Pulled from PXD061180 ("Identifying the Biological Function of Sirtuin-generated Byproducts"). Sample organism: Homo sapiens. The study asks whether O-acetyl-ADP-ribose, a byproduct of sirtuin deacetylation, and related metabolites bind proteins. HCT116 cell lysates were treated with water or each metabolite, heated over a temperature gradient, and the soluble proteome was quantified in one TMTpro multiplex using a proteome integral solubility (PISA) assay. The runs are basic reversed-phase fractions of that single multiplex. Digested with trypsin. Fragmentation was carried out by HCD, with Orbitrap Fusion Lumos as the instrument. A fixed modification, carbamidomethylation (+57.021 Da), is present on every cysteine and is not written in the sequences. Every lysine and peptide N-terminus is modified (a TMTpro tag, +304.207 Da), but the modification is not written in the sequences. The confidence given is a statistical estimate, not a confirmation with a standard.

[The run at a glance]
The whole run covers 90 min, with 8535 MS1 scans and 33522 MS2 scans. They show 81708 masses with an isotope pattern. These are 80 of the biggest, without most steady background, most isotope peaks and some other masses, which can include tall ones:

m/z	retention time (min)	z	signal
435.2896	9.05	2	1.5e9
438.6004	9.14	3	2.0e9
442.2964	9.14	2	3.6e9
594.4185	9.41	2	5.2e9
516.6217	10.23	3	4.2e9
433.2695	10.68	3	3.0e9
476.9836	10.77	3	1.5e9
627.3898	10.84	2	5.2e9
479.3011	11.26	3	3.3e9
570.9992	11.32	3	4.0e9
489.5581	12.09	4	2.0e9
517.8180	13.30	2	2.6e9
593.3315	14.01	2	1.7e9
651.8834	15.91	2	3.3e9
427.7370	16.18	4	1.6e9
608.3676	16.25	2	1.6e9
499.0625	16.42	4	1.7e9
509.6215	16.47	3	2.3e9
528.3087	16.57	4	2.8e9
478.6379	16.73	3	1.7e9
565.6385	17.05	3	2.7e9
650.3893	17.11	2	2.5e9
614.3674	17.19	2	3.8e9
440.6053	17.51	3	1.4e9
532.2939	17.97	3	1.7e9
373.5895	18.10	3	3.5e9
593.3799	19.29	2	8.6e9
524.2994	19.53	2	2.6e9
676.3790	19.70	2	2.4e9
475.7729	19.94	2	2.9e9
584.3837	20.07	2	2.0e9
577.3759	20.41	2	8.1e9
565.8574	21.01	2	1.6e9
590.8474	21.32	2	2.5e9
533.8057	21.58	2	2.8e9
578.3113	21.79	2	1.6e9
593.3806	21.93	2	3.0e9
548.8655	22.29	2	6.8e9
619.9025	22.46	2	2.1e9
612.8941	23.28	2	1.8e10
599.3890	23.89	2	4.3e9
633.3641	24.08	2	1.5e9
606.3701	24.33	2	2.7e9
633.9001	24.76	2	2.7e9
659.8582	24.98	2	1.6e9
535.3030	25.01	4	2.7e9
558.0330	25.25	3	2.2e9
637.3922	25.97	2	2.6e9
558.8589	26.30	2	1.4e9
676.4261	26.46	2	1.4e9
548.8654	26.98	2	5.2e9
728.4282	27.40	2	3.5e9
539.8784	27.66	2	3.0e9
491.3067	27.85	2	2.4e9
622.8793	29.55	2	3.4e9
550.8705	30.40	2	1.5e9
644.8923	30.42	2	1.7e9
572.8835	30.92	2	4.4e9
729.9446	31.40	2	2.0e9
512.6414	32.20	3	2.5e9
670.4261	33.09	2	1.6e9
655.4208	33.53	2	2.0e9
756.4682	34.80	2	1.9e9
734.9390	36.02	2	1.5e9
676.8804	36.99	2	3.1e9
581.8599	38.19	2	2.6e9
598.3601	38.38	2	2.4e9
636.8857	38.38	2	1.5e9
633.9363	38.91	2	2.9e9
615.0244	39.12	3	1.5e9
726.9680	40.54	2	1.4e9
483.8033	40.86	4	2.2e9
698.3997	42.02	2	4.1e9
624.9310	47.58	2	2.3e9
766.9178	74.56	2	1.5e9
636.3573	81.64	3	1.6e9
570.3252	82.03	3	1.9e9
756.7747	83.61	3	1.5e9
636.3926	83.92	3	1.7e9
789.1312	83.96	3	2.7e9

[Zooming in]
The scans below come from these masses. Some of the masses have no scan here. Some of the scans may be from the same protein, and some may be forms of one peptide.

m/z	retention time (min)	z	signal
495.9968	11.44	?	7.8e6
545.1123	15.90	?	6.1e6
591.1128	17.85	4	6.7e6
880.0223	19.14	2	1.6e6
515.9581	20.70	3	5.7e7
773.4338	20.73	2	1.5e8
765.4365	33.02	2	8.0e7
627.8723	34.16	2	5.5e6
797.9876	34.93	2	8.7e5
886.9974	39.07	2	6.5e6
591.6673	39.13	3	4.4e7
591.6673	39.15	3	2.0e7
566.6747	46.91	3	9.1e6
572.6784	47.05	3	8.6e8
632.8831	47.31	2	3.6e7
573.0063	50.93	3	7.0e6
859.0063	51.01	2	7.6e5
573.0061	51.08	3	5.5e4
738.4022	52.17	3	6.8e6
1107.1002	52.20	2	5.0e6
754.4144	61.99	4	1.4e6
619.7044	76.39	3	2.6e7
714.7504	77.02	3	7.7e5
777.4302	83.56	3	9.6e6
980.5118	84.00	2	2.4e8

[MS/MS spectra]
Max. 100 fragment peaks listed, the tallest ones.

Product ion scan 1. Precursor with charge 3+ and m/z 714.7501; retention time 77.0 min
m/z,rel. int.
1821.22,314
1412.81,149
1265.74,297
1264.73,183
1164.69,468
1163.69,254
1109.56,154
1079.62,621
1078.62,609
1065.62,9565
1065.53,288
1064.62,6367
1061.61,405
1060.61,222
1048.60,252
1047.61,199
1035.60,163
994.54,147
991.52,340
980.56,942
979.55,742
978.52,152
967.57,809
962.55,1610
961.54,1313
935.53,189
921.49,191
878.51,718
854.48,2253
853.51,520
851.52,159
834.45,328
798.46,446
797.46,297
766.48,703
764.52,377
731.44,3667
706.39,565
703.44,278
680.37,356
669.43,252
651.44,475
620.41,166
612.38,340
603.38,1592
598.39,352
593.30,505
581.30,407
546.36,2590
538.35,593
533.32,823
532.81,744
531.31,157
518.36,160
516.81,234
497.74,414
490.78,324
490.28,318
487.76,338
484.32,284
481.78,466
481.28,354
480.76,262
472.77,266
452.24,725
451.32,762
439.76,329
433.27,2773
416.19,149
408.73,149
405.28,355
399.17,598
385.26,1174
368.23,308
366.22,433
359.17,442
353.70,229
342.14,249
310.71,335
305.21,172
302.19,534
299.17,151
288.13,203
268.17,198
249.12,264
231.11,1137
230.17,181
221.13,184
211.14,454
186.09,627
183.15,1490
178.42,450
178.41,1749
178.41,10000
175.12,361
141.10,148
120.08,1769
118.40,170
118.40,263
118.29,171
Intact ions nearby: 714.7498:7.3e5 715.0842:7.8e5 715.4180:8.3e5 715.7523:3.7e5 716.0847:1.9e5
Peak labels: 175.12 [y1+]; 385.26 [y3+]; 484.32 [y4+]; 612.38 [y5+]; 797.46 [y7+]; 854.48 [y8+]; 967.57 [y9+]; 1064.62 [y10+]; 532.81 [y10++]; 1163.69 [y11+]; 1264.73 [y12+]; 433.27 [b1+]; 546.36 [b2+]; 603.38 [b3+]; 731.44 [b4+]; 878.51 [b5+]; 979.55 [b6+]; 1078.62 [b7+]; 368.23 [y3-NH3+]; 961.54 [b6-H2O+]; 1060.61 [b7-H2O+]; 405.28 [a1+]; 518.36 [a2+]; 703.44 [a4+]; 183.15 [int. PL-CO]; 186.09 [int. GQ]; 211.14 [int. PL]; 221.13 [int. FT-CO]; 231.11 [int. FT-H2O]; 249.12 [int. FT]; 268.17 [int. PLG]; 299.17 [int. IGQ]; 581.30 [int. PLGGQQ]; 120.08 [immonium F]; 305.21 [whole tag]; 533.32 [y10++ iso1]; 1079.62 [b7+ iso1]
Rank 1: QIGQFTVPLGGQQVPLR [near certain, 99%]
Source protein: Interferon-induced 35 kDa protein (IFI35, P80217)

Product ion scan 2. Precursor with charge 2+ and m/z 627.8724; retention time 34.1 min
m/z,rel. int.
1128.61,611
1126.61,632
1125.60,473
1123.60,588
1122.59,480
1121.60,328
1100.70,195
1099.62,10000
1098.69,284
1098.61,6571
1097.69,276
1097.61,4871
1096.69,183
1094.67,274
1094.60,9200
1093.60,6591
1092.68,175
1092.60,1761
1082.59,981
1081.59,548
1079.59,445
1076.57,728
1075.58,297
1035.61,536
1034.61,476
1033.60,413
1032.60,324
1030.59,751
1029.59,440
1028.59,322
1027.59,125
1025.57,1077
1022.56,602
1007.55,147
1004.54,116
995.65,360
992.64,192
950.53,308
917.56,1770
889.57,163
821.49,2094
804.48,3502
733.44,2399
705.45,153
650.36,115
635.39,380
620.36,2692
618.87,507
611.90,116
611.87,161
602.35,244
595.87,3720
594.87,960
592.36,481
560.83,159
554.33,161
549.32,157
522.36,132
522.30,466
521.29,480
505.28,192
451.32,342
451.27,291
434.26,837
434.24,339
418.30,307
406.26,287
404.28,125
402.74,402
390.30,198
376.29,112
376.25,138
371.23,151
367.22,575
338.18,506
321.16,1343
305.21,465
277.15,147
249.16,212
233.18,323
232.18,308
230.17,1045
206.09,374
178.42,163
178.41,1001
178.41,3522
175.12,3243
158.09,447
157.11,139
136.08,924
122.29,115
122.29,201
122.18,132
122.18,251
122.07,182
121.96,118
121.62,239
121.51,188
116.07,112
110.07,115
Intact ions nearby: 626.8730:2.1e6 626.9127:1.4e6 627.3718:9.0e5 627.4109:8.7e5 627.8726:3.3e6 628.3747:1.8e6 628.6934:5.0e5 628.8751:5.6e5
Peak labels: 175.12 [y1+]; 338.18 [y2+]; 451.27 [y3+]; 522.30 [y4+]; 635.39 [y5+]; 821.49 [y7+]; 434.26 [b1+]; 521.29 [b2+]; 620.36 [b3+]; 733.44 [b4+]; 804.48 [b5+]; 917.56 [b6+]; 157.11 [y1-H2O+]; 158.09 [y1-NH3+]; 321.16 [y2-NH3+]; 434.24 [y3-NH3+]; 505.28 [y4-NH3+]; 602.35 [b3-H2O+]; 406.26 [a1+]; 592.36 [a3+]; 705.45 [a4+]; 889.57 [a6+]; 618.87 [precursor-H2O++]; 371.23 [int. SVIA]; 136.08 [immonium Y]; 305.21 [whole tag]
Rank 1: ESVIALYR [near certain, 99%]
Source protein: Ubiquitin carboxyl-terminal hydrolase 28 (USP28, Q96RU2)

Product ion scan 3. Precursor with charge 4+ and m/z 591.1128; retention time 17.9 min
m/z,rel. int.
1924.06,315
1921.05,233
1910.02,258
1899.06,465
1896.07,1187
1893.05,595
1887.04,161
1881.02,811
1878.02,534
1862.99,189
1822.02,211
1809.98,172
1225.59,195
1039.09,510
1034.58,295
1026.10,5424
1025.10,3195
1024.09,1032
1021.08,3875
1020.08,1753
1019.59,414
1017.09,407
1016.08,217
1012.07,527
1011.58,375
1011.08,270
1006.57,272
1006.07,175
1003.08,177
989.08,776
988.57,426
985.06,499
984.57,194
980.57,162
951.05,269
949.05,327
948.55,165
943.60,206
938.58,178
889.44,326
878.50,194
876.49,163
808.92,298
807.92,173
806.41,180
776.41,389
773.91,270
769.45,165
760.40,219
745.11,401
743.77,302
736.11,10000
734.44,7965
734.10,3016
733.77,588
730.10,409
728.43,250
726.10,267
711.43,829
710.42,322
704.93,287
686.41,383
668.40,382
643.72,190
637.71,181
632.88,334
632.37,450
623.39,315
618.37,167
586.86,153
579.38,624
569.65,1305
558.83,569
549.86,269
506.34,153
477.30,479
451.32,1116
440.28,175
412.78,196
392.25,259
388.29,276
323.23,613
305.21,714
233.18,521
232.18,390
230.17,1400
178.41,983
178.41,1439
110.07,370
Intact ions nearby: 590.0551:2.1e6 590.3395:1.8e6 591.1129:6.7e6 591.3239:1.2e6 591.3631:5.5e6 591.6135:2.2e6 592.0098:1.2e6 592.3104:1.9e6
Peak labels: 451.32 [y1+]; 579.38 [y2+]; 506.34 [y3++]; 549.86 [y4++]; 623.39 [y5++]; 704.93 [y6++]; 769.45 [y7++]; 392.25 [b1+]; 412.78 [b2++]; 477.30 [b3++]; 558.83 [b4++]; 632.37 [b5++]; 637.71 [b8+++]; 586.86 [precursor-NH3++++]; 305.21 [whole tag]
Rank 1: SKEYFSKQK [very likely, 90%]
Source protein: Peroxiredoxin-1 (PRDX1, Q06830)

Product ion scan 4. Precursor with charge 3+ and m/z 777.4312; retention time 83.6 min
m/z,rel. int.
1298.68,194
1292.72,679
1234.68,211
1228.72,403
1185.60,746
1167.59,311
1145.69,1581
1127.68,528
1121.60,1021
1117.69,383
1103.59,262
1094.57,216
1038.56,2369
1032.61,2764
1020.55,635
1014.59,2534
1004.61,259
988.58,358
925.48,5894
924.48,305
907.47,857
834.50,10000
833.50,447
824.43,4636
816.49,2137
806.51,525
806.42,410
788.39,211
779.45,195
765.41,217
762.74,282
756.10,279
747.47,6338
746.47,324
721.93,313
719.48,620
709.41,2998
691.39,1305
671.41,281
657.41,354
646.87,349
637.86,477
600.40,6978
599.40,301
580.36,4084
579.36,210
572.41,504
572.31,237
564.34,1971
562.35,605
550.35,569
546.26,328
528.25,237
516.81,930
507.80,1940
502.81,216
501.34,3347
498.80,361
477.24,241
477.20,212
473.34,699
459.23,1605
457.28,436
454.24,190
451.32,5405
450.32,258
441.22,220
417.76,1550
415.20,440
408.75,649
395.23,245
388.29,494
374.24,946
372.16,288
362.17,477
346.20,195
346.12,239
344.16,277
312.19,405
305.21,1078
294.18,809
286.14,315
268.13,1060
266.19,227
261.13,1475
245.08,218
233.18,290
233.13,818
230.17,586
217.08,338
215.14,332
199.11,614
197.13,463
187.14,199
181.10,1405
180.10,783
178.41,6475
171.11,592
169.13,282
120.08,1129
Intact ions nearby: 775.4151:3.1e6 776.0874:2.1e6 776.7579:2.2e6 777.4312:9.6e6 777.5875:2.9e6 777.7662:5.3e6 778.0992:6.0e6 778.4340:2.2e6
Peak labels: 451.32 [y1+]; 580.36 [y2+]; 709.41 [y3+]; 824.43 [y4+]; 925.48 [y5+]; 1038.56 [y6+]; 1185.60 [y7+]; 1298.68 [y8+]; 501.34 [b2+]; 600.40 [b3+]; 747.47 [b4+]; 834.50 [b5+]; 1032.61 [b7+]; 1145.69 [b8+]; 1292.72 [b9+]; 562.35 [y2-H2O+]; 691.39 [y3-H2O+]; 346.20 [y3-H2O++]; 806.42 [y4-H2O+]; 907.47 [y5-H2O+]; 454.24 [y5-H2O++]; 1020.55 [y6-H2O+]; 1121.60 [y7-CH4SO+]; 1167.59 [y7-H2O+]; 1234.68 [y8-CH4SO+]; 816.49 [b5-H2O+]; 1014.59 [b7-H2O+]; 1127.68 [b8-H2O+]; 1228.72 [b9-CH4SO+]; 473.34 [a2+]; 572.41 [a3+]; 719.48 [a4+]; 806.51 [a5+]; 1004.61 [a7+]; 1117.69 [a8+]; 756.10 [precursor-CH4SO+++]; 171.11 [int. PT-CO]; 181.10 [int. PT-H2O]; 187.14 [int. TL-CO]; 197.13 [int. TL-H2O]; 199.11 [int. PT]; 215.14 [int. TL]; 217.08 [int. TD]; 233.13 [int. LM(ox)-CO]; 245.08 [int. DE]; 261.13 [int. LM(ox)]; 268.13 [int. SPT-H2O]; 286.14 [int. SPT]; 294.18 [int. PTL-H2O]; 312.19 [int. PTL]; 344.16 [int. TLM(ox)-H2O]; 346.12 [int. TDE]; 362.17 [int. TLM(ox)]; 459.23 [int. PTLM(ox)]; 477.20 [int. M(ox)LTD]; 572.31 [int. PTLM(ox)L]; 120.08 [immonium F]; 305.21 [whole tag]
Rank 1: PVVFSPTLM(ox)LTDEEK [near certain, 99%]
Source protein: Ubiquitin carboxyl-terminal hydrolase 8 (USP8, P40818)

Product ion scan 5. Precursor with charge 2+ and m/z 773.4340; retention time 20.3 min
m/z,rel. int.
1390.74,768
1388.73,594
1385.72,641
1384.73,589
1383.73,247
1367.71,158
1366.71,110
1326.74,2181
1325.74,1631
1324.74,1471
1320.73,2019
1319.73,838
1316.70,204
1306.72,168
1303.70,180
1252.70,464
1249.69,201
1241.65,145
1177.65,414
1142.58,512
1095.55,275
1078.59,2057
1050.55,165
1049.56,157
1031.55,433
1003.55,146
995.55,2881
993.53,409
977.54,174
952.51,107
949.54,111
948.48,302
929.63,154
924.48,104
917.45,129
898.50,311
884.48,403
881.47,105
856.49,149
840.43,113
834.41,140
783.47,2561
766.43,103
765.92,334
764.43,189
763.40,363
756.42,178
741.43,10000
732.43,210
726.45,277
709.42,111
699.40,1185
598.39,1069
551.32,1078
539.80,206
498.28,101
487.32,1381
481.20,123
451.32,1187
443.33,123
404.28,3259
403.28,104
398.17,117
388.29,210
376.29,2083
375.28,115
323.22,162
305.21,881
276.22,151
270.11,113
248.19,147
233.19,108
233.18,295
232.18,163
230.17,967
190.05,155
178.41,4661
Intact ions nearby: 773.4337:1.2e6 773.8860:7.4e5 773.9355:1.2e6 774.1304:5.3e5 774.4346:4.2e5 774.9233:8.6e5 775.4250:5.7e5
Peak labels: 451.32 [y1+]; 598.39 [y2+]; 726.45 [y3+]; 783.47 [y4+]; 898.50 [y5+]; 995.55 [y6+]; 498.28 [y6++]; 1142.58 [y7+]; 404.28 [b1+]; 551.32 [b2+]; 763.40 [b4+]; 948.48 [b6+]; 1095.55 [b7+]; 709.42 [y3-NH3+]; 881.47 [y5-NH3+]; 977.54 [y6-H2O+]; 1078.59 [y7-CH4SO+]; 487.32 [b2-CH4SO+]; 699.40 [b4-CH4SO+]; 756.42 [b5-CH4SO+]; 884.48 [b6-CH4SO+]; 1031.55 [b7-CH4SO+]; 376.29 [a1+]; 741.43 [precursor-CH4SO++]; 764.43 [precursor-H2O++]; 270.11 [int. PDG]; 398.17 [int. PDGQ]; 305.21 [whole tag]
Rank 1: VM(ox)PDGQFK [near certain, 99%]
Source protein: Peroxiredoxin-1 (PRDX1, Q06830)

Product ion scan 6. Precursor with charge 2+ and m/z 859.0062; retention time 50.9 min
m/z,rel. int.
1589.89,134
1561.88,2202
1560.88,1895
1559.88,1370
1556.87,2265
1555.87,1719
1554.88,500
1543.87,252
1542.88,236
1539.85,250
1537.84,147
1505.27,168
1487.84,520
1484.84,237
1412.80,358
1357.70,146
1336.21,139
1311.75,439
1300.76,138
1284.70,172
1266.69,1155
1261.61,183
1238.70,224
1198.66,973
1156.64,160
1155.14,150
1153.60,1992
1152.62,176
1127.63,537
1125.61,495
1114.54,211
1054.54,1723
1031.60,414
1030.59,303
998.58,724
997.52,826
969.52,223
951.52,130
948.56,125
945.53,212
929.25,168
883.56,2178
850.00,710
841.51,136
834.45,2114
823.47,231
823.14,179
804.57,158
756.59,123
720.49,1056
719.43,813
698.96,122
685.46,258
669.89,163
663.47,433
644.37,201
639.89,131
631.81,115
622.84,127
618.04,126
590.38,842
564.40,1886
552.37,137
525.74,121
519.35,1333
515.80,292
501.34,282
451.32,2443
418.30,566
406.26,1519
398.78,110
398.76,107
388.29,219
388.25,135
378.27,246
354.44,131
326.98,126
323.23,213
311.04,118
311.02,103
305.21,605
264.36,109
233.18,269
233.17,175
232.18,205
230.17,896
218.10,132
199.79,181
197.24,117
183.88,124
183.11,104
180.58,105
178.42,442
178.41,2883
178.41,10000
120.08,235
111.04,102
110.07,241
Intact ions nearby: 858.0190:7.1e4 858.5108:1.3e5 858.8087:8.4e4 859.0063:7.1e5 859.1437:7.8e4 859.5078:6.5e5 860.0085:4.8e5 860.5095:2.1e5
Peak labels: 451.32 [y1+]; 564.40 [y2+]; 663.47 [y3+]; 720.49 [y4+]; 883.56 [y5+]; 998.58 [y6+]; 1127.63 [y7+]; 1198.66 [y8+]; 1311.75 [y9+]; 406.26 [b1+]; 519.35 [b2+]; 590.38 [b3+]; 719.43 [b4+]; 834.45 [b5+]; 997.52 [b6+]; 1054.54 [b7+]; 1153.60 [b8+]; 1266.69 [b9+]; 501.34 [b2-H2O+]; 378.27 [a1+]; 969.52 [a6+]; 1125.61 [a8+]; 1238.70 [a9+]; 850.00 [precursor-H2O++]; 305.21 [whole tag]
Rank 1: TIAQ(deam)DYGVLK [near certain, 99%]
Source protein: Peroxiredoxin-1 (PRDX1, Q06830)

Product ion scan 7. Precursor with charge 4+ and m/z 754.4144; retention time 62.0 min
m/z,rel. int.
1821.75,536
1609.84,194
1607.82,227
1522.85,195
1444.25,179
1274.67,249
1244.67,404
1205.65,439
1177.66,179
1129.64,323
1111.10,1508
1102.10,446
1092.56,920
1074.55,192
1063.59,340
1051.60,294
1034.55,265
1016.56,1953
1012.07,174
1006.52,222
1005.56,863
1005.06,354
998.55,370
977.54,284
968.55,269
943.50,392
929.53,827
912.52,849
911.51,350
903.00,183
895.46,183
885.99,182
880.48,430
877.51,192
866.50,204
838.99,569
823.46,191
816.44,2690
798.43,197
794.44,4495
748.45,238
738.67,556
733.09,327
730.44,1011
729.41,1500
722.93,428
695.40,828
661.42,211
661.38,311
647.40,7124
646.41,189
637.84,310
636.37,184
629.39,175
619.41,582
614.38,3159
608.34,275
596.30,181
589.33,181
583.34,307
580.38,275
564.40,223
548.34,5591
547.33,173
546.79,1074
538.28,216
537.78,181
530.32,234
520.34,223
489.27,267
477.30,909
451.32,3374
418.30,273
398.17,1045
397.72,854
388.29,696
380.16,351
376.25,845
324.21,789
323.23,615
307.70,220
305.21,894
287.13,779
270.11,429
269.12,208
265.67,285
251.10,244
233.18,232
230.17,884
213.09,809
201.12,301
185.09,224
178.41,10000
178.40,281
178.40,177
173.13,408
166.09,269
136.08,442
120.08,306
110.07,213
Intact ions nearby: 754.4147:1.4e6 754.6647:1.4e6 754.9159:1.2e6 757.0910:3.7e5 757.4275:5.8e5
Peak labels: 451.32 [y1+]; 614.38 [y2+]; 307.70 [y2++]; 729.41 [y3+]; 816.44 [y4+]; 929.53 [y5+]; 1016.56 [y6+]; 1129.64 [y7+]; 1244.67 [y8+]; 838.99 [y9++]; 912.52 [y10++]; 1005.06 [y12++]; 1111.10 [y14++]; 376.25 [b1+]; 477.30 [b2+]; 548.34 [b3+]; 647.40 [b4+]; 794.44 [b5+]; 1006.52 [b7+]; 885.99 [b11++]; 943.50 [b12++]; 798.43 [y4-H2O+]; 998.55 [y6-H2O+]; 1102.10 [y14-H2O++]; 530.32 [b3-H2O+]; 629.39 [b4-H2O+]; 730.44 [b5-CH4SO+]; 1274.67 [b10-CH4SO+]; 1034.55 [b14-H2O++]; 520.34 [a3+]; 619.41 [a4+]; 173.13 [int. IS-CO]; 185.09 [int. PD-CO]; 201.12 [int. IS]; 213.09 [int. PD]; 270.11 [int. PDG]; 398.17 [int. PDGQ]; 580.38 [int. FK]; 661.42 [int. KDI]; 695.40 [int. FKD]; 748.45 [int. KDIS]; 823.46 [int. QFKD]; 977.54 [int. PDGQFK]; 120.08 [immonium F]; 136.08 [immonium Y]; 305.21 [whole tag]
Rank 1: ATAVM(ox)PDGQFKDISLSDYK [near certain, 99%]
Source protein: Peroxiredoxin-1 (PRDX1, Q06830)

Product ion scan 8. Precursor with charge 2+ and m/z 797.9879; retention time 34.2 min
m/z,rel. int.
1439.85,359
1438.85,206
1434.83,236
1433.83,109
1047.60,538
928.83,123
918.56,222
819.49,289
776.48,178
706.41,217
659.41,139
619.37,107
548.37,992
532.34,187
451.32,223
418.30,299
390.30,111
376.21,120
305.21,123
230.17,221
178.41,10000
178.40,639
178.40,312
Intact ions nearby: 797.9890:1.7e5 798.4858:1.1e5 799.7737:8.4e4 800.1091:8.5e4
Peak labels: 451.32 [y1+]; 548.37 [y2+]; 776.48 [y4+]; 418.30 [b1+]; 532.34 [b2+]; 619.37 [b3+]; 706.41 [b4+]; 819.49 [b5+]; 918.56 [b6+]; 1047.60 [b7+]; 659.41 [y3-H2O+]; 390.30 [a1+]; 305.21 [whole tag]
Rank 1: LNSSIVEPK [near certain, 99%]
Source protein: Nuclear factor NF-kappa-B p100 subunit (NFKB2, Q00653)

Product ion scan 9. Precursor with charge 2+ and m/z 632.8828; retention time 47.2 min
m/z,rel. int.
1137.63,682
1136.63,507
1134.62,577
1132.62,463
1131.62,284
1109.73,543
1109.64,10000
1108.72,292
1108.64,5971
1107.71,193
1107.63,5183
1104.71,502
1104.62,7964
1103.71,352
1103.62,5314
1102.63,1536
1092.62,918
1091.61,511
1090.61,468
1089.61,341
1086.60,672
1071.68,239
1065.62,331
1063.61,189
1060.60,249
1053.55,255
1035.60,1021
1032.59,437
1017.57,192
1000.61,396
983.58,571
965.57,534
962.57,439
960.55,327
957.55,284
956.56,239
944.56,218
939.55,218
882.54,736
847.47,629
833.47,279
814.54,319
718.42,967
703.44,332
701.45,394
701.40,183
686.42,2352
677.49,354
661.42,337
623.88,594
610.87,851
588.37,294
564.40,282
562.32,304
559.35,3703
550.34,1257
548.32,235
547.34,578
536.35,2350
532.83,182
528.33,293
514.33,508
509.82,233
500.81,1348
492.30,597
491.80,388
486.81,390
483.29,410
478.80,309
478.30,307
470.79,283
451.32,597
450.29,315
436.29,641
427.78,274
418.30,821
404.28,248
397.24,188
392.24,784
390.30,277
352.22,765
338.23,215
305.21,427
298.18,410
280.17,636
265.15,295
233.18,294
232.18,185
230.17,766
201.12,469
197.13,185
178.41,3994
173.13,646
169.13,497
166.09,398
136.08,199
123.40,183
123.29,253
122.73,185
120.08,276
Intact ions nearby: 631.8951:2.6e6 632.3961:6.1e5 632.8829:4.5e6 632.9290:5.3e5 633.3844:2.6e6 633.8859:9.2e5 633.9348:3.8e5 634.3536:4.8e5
Peak labels: 166.09 [y1+]; 265.15 [y2+]; 562.32 [y5+]; 718.42 [y6+]; 847.47 [y7+]; 418.30 [b1+]; 547.34 [b2+]; 703.44 [b3+]; 450.29 [b5++]; 1000.61 [b6+]; 500.81 [b6++]; 550.34 [b7++]; 701.40 [y6-NH3+]; 686.42 [b3-NH3+]; 392.24 [b4-NH3++]; 882.54 [b5-NH3+]; 983.58 [b6-NH3+]; 491.80 [b6-H2O++]; 492.30 [b6-NH3++]; 390.30 [a1+]; 623.88 [precursor-H2O++]; 120.08 [immonium F]; 305.21 [whole tag]
Rank 1: IERPVTVF [near certain, 98%]
Source protein: Nuclear factor NF-kappa-B p100 subunit (NFKB2, Q00653)

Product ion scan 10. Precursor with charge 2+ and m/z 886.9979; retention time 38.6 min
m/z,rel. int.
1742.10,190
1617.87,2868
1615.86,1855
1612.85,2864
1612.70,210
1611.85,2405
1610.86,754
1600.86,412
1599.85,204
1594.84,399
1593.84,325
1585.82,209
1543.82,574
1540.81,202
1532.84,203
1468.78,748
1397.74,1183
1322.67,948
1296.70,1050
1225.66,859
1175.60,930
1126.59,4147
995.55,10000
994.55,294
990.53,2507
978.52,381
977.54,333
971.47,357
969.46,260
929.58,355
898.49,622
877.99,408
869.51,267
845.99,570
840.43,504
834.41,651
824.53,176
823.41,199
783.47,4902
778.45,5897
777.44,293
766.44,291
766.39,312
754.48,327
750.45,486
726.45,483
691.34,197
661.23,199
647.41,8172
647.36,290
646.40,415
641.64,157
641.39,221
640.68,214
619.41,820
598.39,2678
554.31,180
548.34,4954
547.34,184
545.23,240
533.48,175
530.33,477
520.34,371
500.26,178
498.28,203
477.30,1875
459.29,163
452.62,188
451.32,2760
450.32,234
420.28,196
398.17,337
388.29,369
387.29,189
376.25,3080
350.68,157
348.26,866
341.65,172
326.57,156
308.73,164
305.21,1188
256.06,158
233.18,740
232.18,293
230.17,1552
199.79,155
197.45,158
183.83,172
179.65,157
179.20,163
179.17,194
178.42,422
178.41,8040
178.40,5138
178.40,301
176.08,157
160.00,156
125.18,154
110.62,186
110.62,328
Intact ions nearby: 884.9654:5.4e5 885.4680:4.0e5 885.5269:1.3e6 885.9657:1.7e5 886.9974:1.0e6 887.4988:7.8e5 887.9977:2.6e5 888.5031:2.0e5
Relative to scan 5, the neutral mass is about 227.13 Da heavier. The peaks in common include scan 5's y1+, y2+, y3+, y4+, y5+, y6+ and y6++. Moved by the same mass: scan 5's b2+ to 778.45 (b5+ here), b4+ to 990.53 (b7+ here), b6+ to 1175.60 (b9+ here), b7+ to 1322.67 (b10+ here).
Peak labels: 451.32 [y1+]; 598.39 [y2+]; 726.45 [y3+]; 783.47 [y4+]; 898.49 [y5+]; 995.55 [y6+]; 498.28 [y6++]; 1126.59 [y7+]; 1225.66 [y8+]; 1296.70 [y9+]; 1397.74 [y10+]; 376.25 [b1+]; 477.30 [b2+]; 548.34 [b3+]; 647.41 [b4+]; 778.45 [b5+]; 990.53 [b7+]; 1175.60 [b9+]; 1322.67 [b10+]; 766.44 [y4-NH3+]; 977.54 [y6-H2O+]; 978.52 [y6-NH3+]; 459.29 [b2-H2O+]; 530.33 [b3-H2O+]; 348.26 [a1+]; 520.34 [a3+]; 619.41 [a4+]; 750.45 [a5+]; 877.99 [precursor-H2O++]; 398.17 [int. PDGQ]; 545.23 [int. PDGQF]; 305.21 [whole tag]
Rank 1: ATAVMPDGQFK [near certain, 99%]
Source protein: Peroxiredoxin-1 (PRDX1, Q06830)

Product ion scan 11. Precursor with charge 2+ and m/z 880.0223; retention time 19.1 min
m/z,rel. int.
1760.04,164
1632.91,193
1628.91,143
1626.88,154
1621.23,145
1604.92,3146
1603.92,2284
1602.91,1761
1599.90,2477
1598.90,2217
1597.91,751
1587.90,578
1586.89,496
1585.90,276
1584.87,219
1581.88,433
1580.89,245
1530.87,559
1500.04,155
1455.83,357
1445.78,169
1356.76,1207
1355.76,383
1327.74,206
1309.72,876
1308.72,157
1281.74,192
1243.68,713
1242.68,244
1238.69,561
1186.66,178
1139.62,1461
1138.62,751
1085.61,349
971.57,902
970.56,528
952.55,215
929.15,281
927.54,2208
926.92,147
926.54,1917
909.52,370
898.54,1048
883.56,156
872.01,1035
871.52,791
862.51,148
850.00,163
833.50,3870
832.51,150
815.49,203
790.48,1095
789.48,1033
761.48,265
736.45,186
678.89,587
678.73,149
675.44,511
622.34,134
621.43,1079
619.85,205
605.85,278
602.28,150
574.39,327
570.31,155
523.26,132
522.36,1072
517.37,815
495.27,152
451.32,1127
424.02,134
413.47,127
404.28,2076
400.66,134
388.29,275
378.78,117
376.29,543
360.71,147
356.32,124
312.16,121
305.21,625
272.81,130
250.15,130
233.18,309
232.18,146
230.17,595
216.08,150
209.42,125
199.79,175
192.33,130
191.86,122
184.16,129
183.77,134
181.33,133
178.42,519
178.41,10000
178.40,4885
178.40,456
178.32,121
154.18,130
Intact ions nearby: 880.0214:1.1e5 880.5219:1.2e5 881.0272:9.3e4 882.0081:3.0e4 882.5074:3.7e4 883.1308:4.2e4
Peak labels: 451.32 [y1+]; 522.36 [y2+]; 621.43 [y3+]; 736.45 [y4+]; 833.50 [y5+]; 970.56 [y6+]; 1242.68 [y9+]; 1355.76 [y10+]; 404.28 [b1+]; 517.37 [b2+]; 574.39 [b3+]; 675.44 [b4+]; 789.48 [b5+]; 926.54 [b6+]; 1138.62 [b8+]; 1308.72 [b10+]; 815.49 [y5-H2O+]; 952.55 [y6-H2O+]; 376.29 [a1+]; 761.48 [a5+]; 898.54 [a6+]; 312.16 [int. PDV]; 305.21 [whole tag]; 927.54 [b6+ iso1]
Rank 1: VLGTNHPDVAK [near certain, 99%]
Source protein: Kinesin light chain 4 (KLC4, Q9NSK0)

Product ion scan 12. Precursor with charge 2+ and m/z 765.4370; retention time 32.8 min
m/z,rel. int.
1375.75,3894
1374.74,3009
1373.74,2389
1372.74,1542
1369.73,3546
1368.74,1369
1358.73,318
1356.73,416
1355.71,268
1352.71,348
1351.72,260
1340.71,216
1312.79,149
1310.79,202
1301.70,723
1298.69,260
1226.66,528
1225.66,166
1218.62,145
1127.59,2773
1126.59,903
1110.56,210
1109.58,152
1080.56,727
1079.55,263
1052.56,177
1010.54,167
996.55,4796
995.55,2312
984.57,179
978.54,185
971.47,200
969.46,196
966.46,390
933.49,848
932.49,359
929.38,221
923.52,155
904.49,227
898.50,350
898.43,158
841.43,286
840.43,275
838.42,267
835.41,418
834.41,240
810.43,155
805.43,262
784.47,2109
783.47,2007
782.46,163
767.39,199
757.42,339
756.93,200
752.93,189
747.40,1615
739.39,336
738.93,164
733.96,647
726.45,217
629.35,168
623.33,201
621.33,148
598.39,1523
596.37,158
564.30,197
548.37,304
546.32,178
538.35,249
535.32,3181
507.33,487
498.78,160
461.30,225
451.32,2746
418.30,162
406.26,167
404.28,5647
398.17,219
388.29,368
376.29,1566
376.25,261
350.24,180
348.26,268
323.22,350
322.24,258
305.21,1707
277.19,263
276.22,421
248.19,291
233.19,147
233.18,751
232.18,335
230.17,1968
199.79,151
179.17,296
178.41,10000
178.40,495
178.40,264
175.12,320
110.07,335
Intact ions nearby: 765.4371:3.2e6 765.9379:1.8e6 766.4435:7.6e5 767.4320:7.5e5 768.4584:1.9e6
Against scan 5, this peptide measures about 15.99 Da lighter. Shared peaks include scan 5's b1+, y1+, y2+, y3+, y4+, y5+ and y6+. Moved by the same mass: that scan's b2+ to 535.32, b4+ to 747.40, b6+ to 932.49, b7+ to 1079.55, y7+ to 1126.59.
Peak labels: 451.32 [y1+]; 598.39 [y2+]; 726.45 [y3+]; 783.47 [y4+]; 898.50 [y5+]; 995.55 [y6+]; 1126.59 [y7+]; 404.28 [b1+]; 535.32 [b2+]; 747.40 [b4+]; 932.49 [b6+]; 1079.55 [b7+]; 376.29 [a1+]; 507.33 [a2+]; 904.49 [a6+]; 398.17 [int. PDGQ]; 305.21 [whole tag]
Rank 1: VMPDGQFK [near certain, 99%]
Source protein: Peroxiredoxin-1 (PRDX1, Q06830)

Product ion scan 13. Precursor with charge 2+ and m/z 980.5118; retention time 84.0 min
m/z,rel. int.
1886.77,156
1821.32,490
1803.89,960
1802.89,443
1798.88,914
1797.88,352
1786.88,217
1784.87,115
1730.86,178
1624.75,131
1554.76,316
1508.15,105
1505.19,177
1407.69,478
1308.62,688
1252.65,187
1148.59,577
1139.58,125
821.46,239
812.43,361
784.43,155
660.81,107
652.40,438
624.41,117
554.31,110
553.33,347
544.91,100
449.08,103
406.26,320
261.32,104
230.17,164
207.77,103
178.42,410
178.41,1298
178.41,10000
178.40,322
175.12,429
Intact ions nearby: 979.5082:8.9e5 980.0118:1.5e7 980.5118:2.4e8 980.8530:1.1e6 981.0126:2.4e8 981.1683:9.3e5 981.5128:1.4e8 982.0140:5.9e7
Peak labels: 175.12 [y1+]; 821.46 [y7+]; 1148.59 [y10+]; 1308.62 [y11+]; 1407.69 [y12+]; 1554.76 [y13+]; 406.26 [b1+]; 553.33 [b2+]; 652.40 [b3+]; 812.43 [b4+]; 1139.58 [b7+]; 1252.65 [b8+]; 624.41 [a3+]; 784.43 [a4+]
Rank 1: TFVCPTEIIAFSDR [near certain, 99%]
Source protein: Peroxiredoxin-1 (PRDX1, Q06830)

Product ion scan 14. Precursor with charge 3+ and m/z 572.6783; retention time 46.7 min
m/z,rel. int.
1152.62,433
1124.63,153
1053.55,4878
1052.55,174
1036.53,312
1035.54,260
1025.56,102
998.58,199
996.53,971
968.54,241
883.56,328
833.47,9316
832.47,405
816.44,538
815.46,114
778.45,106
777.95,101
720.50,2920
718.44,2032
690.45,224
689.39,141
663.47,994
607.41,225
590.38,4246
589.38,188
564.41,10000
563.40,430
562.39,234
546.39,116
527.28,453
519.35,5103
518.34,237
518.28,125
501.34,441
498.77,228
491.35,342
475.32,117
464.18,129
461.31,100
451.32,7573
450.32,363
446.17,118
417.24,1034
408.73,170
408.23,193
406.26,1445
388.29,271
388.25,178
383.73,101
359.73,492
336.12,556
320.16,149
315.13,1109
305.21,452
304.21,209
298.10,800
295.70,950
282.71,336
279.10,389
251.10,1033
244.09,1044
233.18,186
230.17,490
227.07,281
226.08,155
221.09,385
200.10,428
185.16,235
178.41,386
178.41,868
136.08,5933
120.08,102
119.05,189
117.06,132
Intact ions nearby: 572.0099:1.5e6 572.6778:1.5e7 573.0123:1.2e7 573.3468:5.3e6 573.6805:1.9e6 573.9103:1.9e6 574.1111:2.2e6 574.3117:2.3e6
Against scan 6, the neutral mass is about 0.98 Da lighter. Recurring here: scan 6's b2+, b3+, y1+, y2+, y3+, y4+, y5+ and y6+. Shifted by that mass: that scan's b4+ to 718.44, b5+ to 833.47, b6+ to 996.53, b7+ to 1053.55, b8+ to 1152.62.
Peak labels: 451.32 [y1+]; 564.41 [y2+]; 282.71 [y2++]; 663.47 [y3+]; 720.50 [y4+]; 883.56 [y5+]; 998.58 [y6+]; 406.26 [b1+]; 519.35 [b2+]; 590.38 [b3+]; 718.44 [b4+]; 833.47 [b5+]; 996.53 [b6+]; 1053.55 [b7+]; 1152.62 [b8+]; 546.39 [y2-H2O+]; 501.34 [b2-H2O+]; 815.46 [b5-H2O+]; 816.44 [b5-NH3+]; 1035.54 [b7-H2O+]; 1036.53 [b7-NH3+]; 491.35 [a2+]; 562.39 [a3+]; 690.45 [a4+]; 968.54 [a6+]; 1025.56 [a7+]; 1124.63 [a8+]; 200.10 [int. AQ]; 221.09 [int. YG]; 244.09 [int. QD]; 251.10 [int. DY-CO]; 279.10 [int. DY]; 315.13 [int. AQD]; 320.16 [int. YGV]; 336.12 [int. DYG]; 464.18 [int. QDYG]; 136.08 [immonium Y]; 305.21 [whole tag]
Rank 1: TIAQDYGVLK [near certain, 99%]
Source protein: Peroxiredoxin-1 (PRDX1, Q06830)

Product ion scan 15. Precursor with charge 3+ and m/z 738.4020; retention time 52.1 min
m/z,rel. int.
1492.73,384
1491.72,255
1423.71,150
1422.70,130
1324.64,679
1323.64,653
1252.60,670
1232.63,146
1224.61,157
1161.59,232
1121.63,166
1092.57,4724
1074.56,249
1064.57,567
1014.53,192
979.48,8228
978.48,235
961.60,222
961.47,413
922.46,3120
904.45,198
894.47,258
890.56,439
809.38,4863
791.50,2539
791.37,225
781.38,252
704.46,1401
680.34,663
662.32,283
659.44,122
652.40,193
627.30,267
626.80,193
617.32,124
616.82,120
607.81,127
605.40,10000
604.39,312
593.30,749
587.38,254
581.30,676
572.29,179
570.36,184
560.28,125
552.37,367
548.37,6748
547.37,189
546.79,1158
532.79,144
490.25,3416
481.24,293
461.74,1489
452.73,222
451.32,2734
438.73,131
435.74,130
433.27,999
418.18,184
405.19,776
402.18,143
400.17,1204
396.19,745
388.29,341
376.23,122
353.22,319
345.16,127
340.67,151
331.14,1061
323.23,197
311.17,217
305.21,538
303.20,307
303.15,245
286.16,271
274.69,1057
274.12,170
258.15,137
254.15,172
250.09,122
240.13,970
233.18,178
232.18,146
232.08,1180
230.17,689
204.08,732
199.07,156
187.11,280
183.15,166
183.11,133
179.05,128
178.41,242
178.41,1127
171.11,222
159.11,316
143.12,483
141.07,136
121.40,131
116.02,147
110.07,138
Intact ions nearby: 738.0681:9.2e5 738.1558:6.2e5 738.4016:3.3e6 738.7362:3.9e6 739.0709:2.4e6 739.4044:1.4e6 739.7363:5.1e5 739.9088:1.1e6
Peak labels: 451.32 [y1+]; 548.37 [y2+]; 274.69 [y2++]; 605.40 [y3+]; 303.20 [y3++]; 704.46 [y4+]; 791.50 [y5+]; 890.56 [y6+]; 961.60 [y7+]; 1121.63 [y8+]; 433.27 [b1+]; 593.30 [b2+]; 680.34 [b3+]; 809.38 [b4+]; 922.46 [b5+]; 979.48 [b6+]; 1092.57 [b7+]; 1252.60 [b8+]; 1323.64 [b9+]; 1422.70 [b10+]; 587.38 [y3-H2O+]; 662.32 [b3-H2O+]; 791.37 [b4-H2O+]; 904.45 [b5-H2O+]; 961.47 [b6-H2O+]; 1074.56 [b7-H2O+]; 1491.72 [b11-H2O+]; 781.38 [a4+]; 894.47 [a5+]; 1064.57 [a7+]; 1224.61 [a8+]; 143.12 [int. LG-CO]; 159.11 [int. VS-CO]; 171.11 [int. LG]; 187.11 [int. VS]; 204.08 [int. CA-CO]; 232.08 [int. CA]; 240.13 [int. AVS-H2O]; 254.15 [int. VGP]; 258.15 [int. AVS]; 274.12 [int. IC]; 331.14 [int. GIC]; 345.16 [int. ICA]; 402.18 [int. GICA]; 418.18 [int. CAVS]; 305.21 [whole tag]; 1324.64 [b9+ iso1]; 1423.71 [b10+ iso1]; 1492.73 [b11-H2O+ iso1]
Rank 1: QCSELGICAVSVGPK [near certain, 99%]
Source protein: Nuclear factor NF-kappa-B p100 subunit (NFKB2, Q00653)

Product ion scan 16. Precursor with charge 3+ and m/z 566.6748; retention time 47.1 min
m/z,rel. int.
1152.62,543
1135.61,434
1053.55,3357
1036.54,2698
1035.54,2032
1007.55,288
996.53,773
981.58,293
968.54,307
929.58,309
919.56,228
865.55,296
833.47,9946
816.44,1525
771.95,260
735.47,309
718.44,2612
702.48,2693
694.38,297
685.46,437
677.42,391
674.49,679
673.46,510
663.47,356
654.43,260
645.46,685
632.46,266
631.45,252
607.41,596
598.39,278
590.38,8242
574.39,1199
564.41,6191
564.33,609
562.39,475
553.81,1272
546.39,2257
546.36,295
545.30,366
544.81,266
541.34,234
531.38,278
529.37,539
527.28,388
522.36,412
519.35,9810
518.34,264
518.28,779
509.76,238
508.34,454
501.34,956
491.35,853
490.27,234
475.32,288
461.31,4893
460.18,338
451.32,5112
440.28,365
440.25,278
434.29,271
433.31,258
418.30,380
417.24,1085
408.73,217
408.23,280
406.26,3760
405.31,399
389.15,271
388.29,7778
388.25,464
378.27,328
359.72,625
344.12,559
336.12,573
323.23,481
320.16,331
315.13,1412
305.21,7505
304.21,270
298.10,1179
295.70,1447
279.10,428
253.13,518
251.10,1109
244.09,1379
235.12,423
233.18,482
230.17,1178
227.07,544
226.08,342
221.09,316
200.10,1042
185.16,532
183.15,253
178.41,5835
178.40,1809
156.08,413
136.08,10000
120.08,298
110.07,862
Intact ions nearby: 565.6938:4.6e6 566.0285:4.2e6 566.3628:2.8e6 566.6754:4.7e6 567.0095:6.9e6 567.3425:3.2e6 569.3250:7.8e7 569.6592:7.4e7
Peak labels: none made
Rank 1: none found

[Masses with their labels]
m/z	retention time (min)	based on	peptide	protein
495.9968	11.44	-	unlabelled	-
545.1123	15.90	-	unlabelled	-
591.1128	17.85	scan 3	SKEYFSKQK	PRDX1
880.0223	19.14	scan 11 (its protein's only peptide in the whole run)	VLGTNHPDVAK	KLC4 (rests on one peptide)
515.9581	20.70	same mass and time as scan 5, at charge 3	VM(ox)PDGQFK	PRDX1
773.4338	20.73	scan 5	VM(ox)PDGQFK	PRDX1
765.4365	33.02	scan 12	VMPDGQFK	PRDX1
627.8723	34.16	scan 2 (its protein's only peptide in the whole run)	ESVIALYR	USP28 (rests on one peptide)
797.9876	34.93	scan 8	LNSSIVEPK	NFKB2
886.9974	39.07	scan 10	ATAVMPDGQFK	PRDX1
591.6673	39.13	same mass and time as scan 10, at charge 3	ATAVMPDGQFK	PRDX1
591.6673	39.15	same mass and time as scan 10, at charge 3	ATAVMPDGQFK	PRDX1
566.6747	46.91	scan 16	unlabelled	-
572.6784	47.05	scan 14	TIAQDYGVLK	PRDX1
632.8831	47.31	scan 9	IERPVTVF	NFKB2
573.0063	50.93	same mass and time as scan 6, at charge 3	TIAQ(deam)DYGVLK	PRDX1
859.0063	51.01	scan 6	TIAQ(deam)DYGVLK	PRDX1
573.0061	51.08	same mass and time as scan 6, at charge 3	TIAQ(deam)DYGVLK	PRDX1
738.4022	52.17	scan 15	QCSELGICAVSVGPK	NFKB2
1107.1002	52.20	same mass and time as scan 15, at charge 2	QCSELGICAVSVGPK	NFKB2
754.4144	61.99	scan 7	ATAVM(ox)PDGQFKDISLSDYK	PRDX1
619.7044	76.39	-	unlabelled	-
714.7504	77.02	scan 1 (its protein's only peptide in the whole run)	QIGQFTVPLGGQQVPLR	IFI35 (rests on one peptide)
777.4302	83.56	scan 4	PVVFSPTLM(ox)LTDEEK	USP8
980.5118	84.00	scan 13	TFVCPTEIIAFSDR	PRDX1

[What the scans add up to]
- Scans 3, 5, 6, 7, 10, 12, 13 and 14: 6 peptides of Peroxiredoxin-1 (PRDX1, Q06830). These scans cover residues 17-35, 49-62, 111-120 and 191-199 of its 199 residues.
- Scans 8, 9 and 15: 3 peptides of Nuclear factor NF-kappa-B p100 subunit (NFKB2, Q00653). These scans cover residues 20-28, 113-127 and 299-306 of its 900 residues.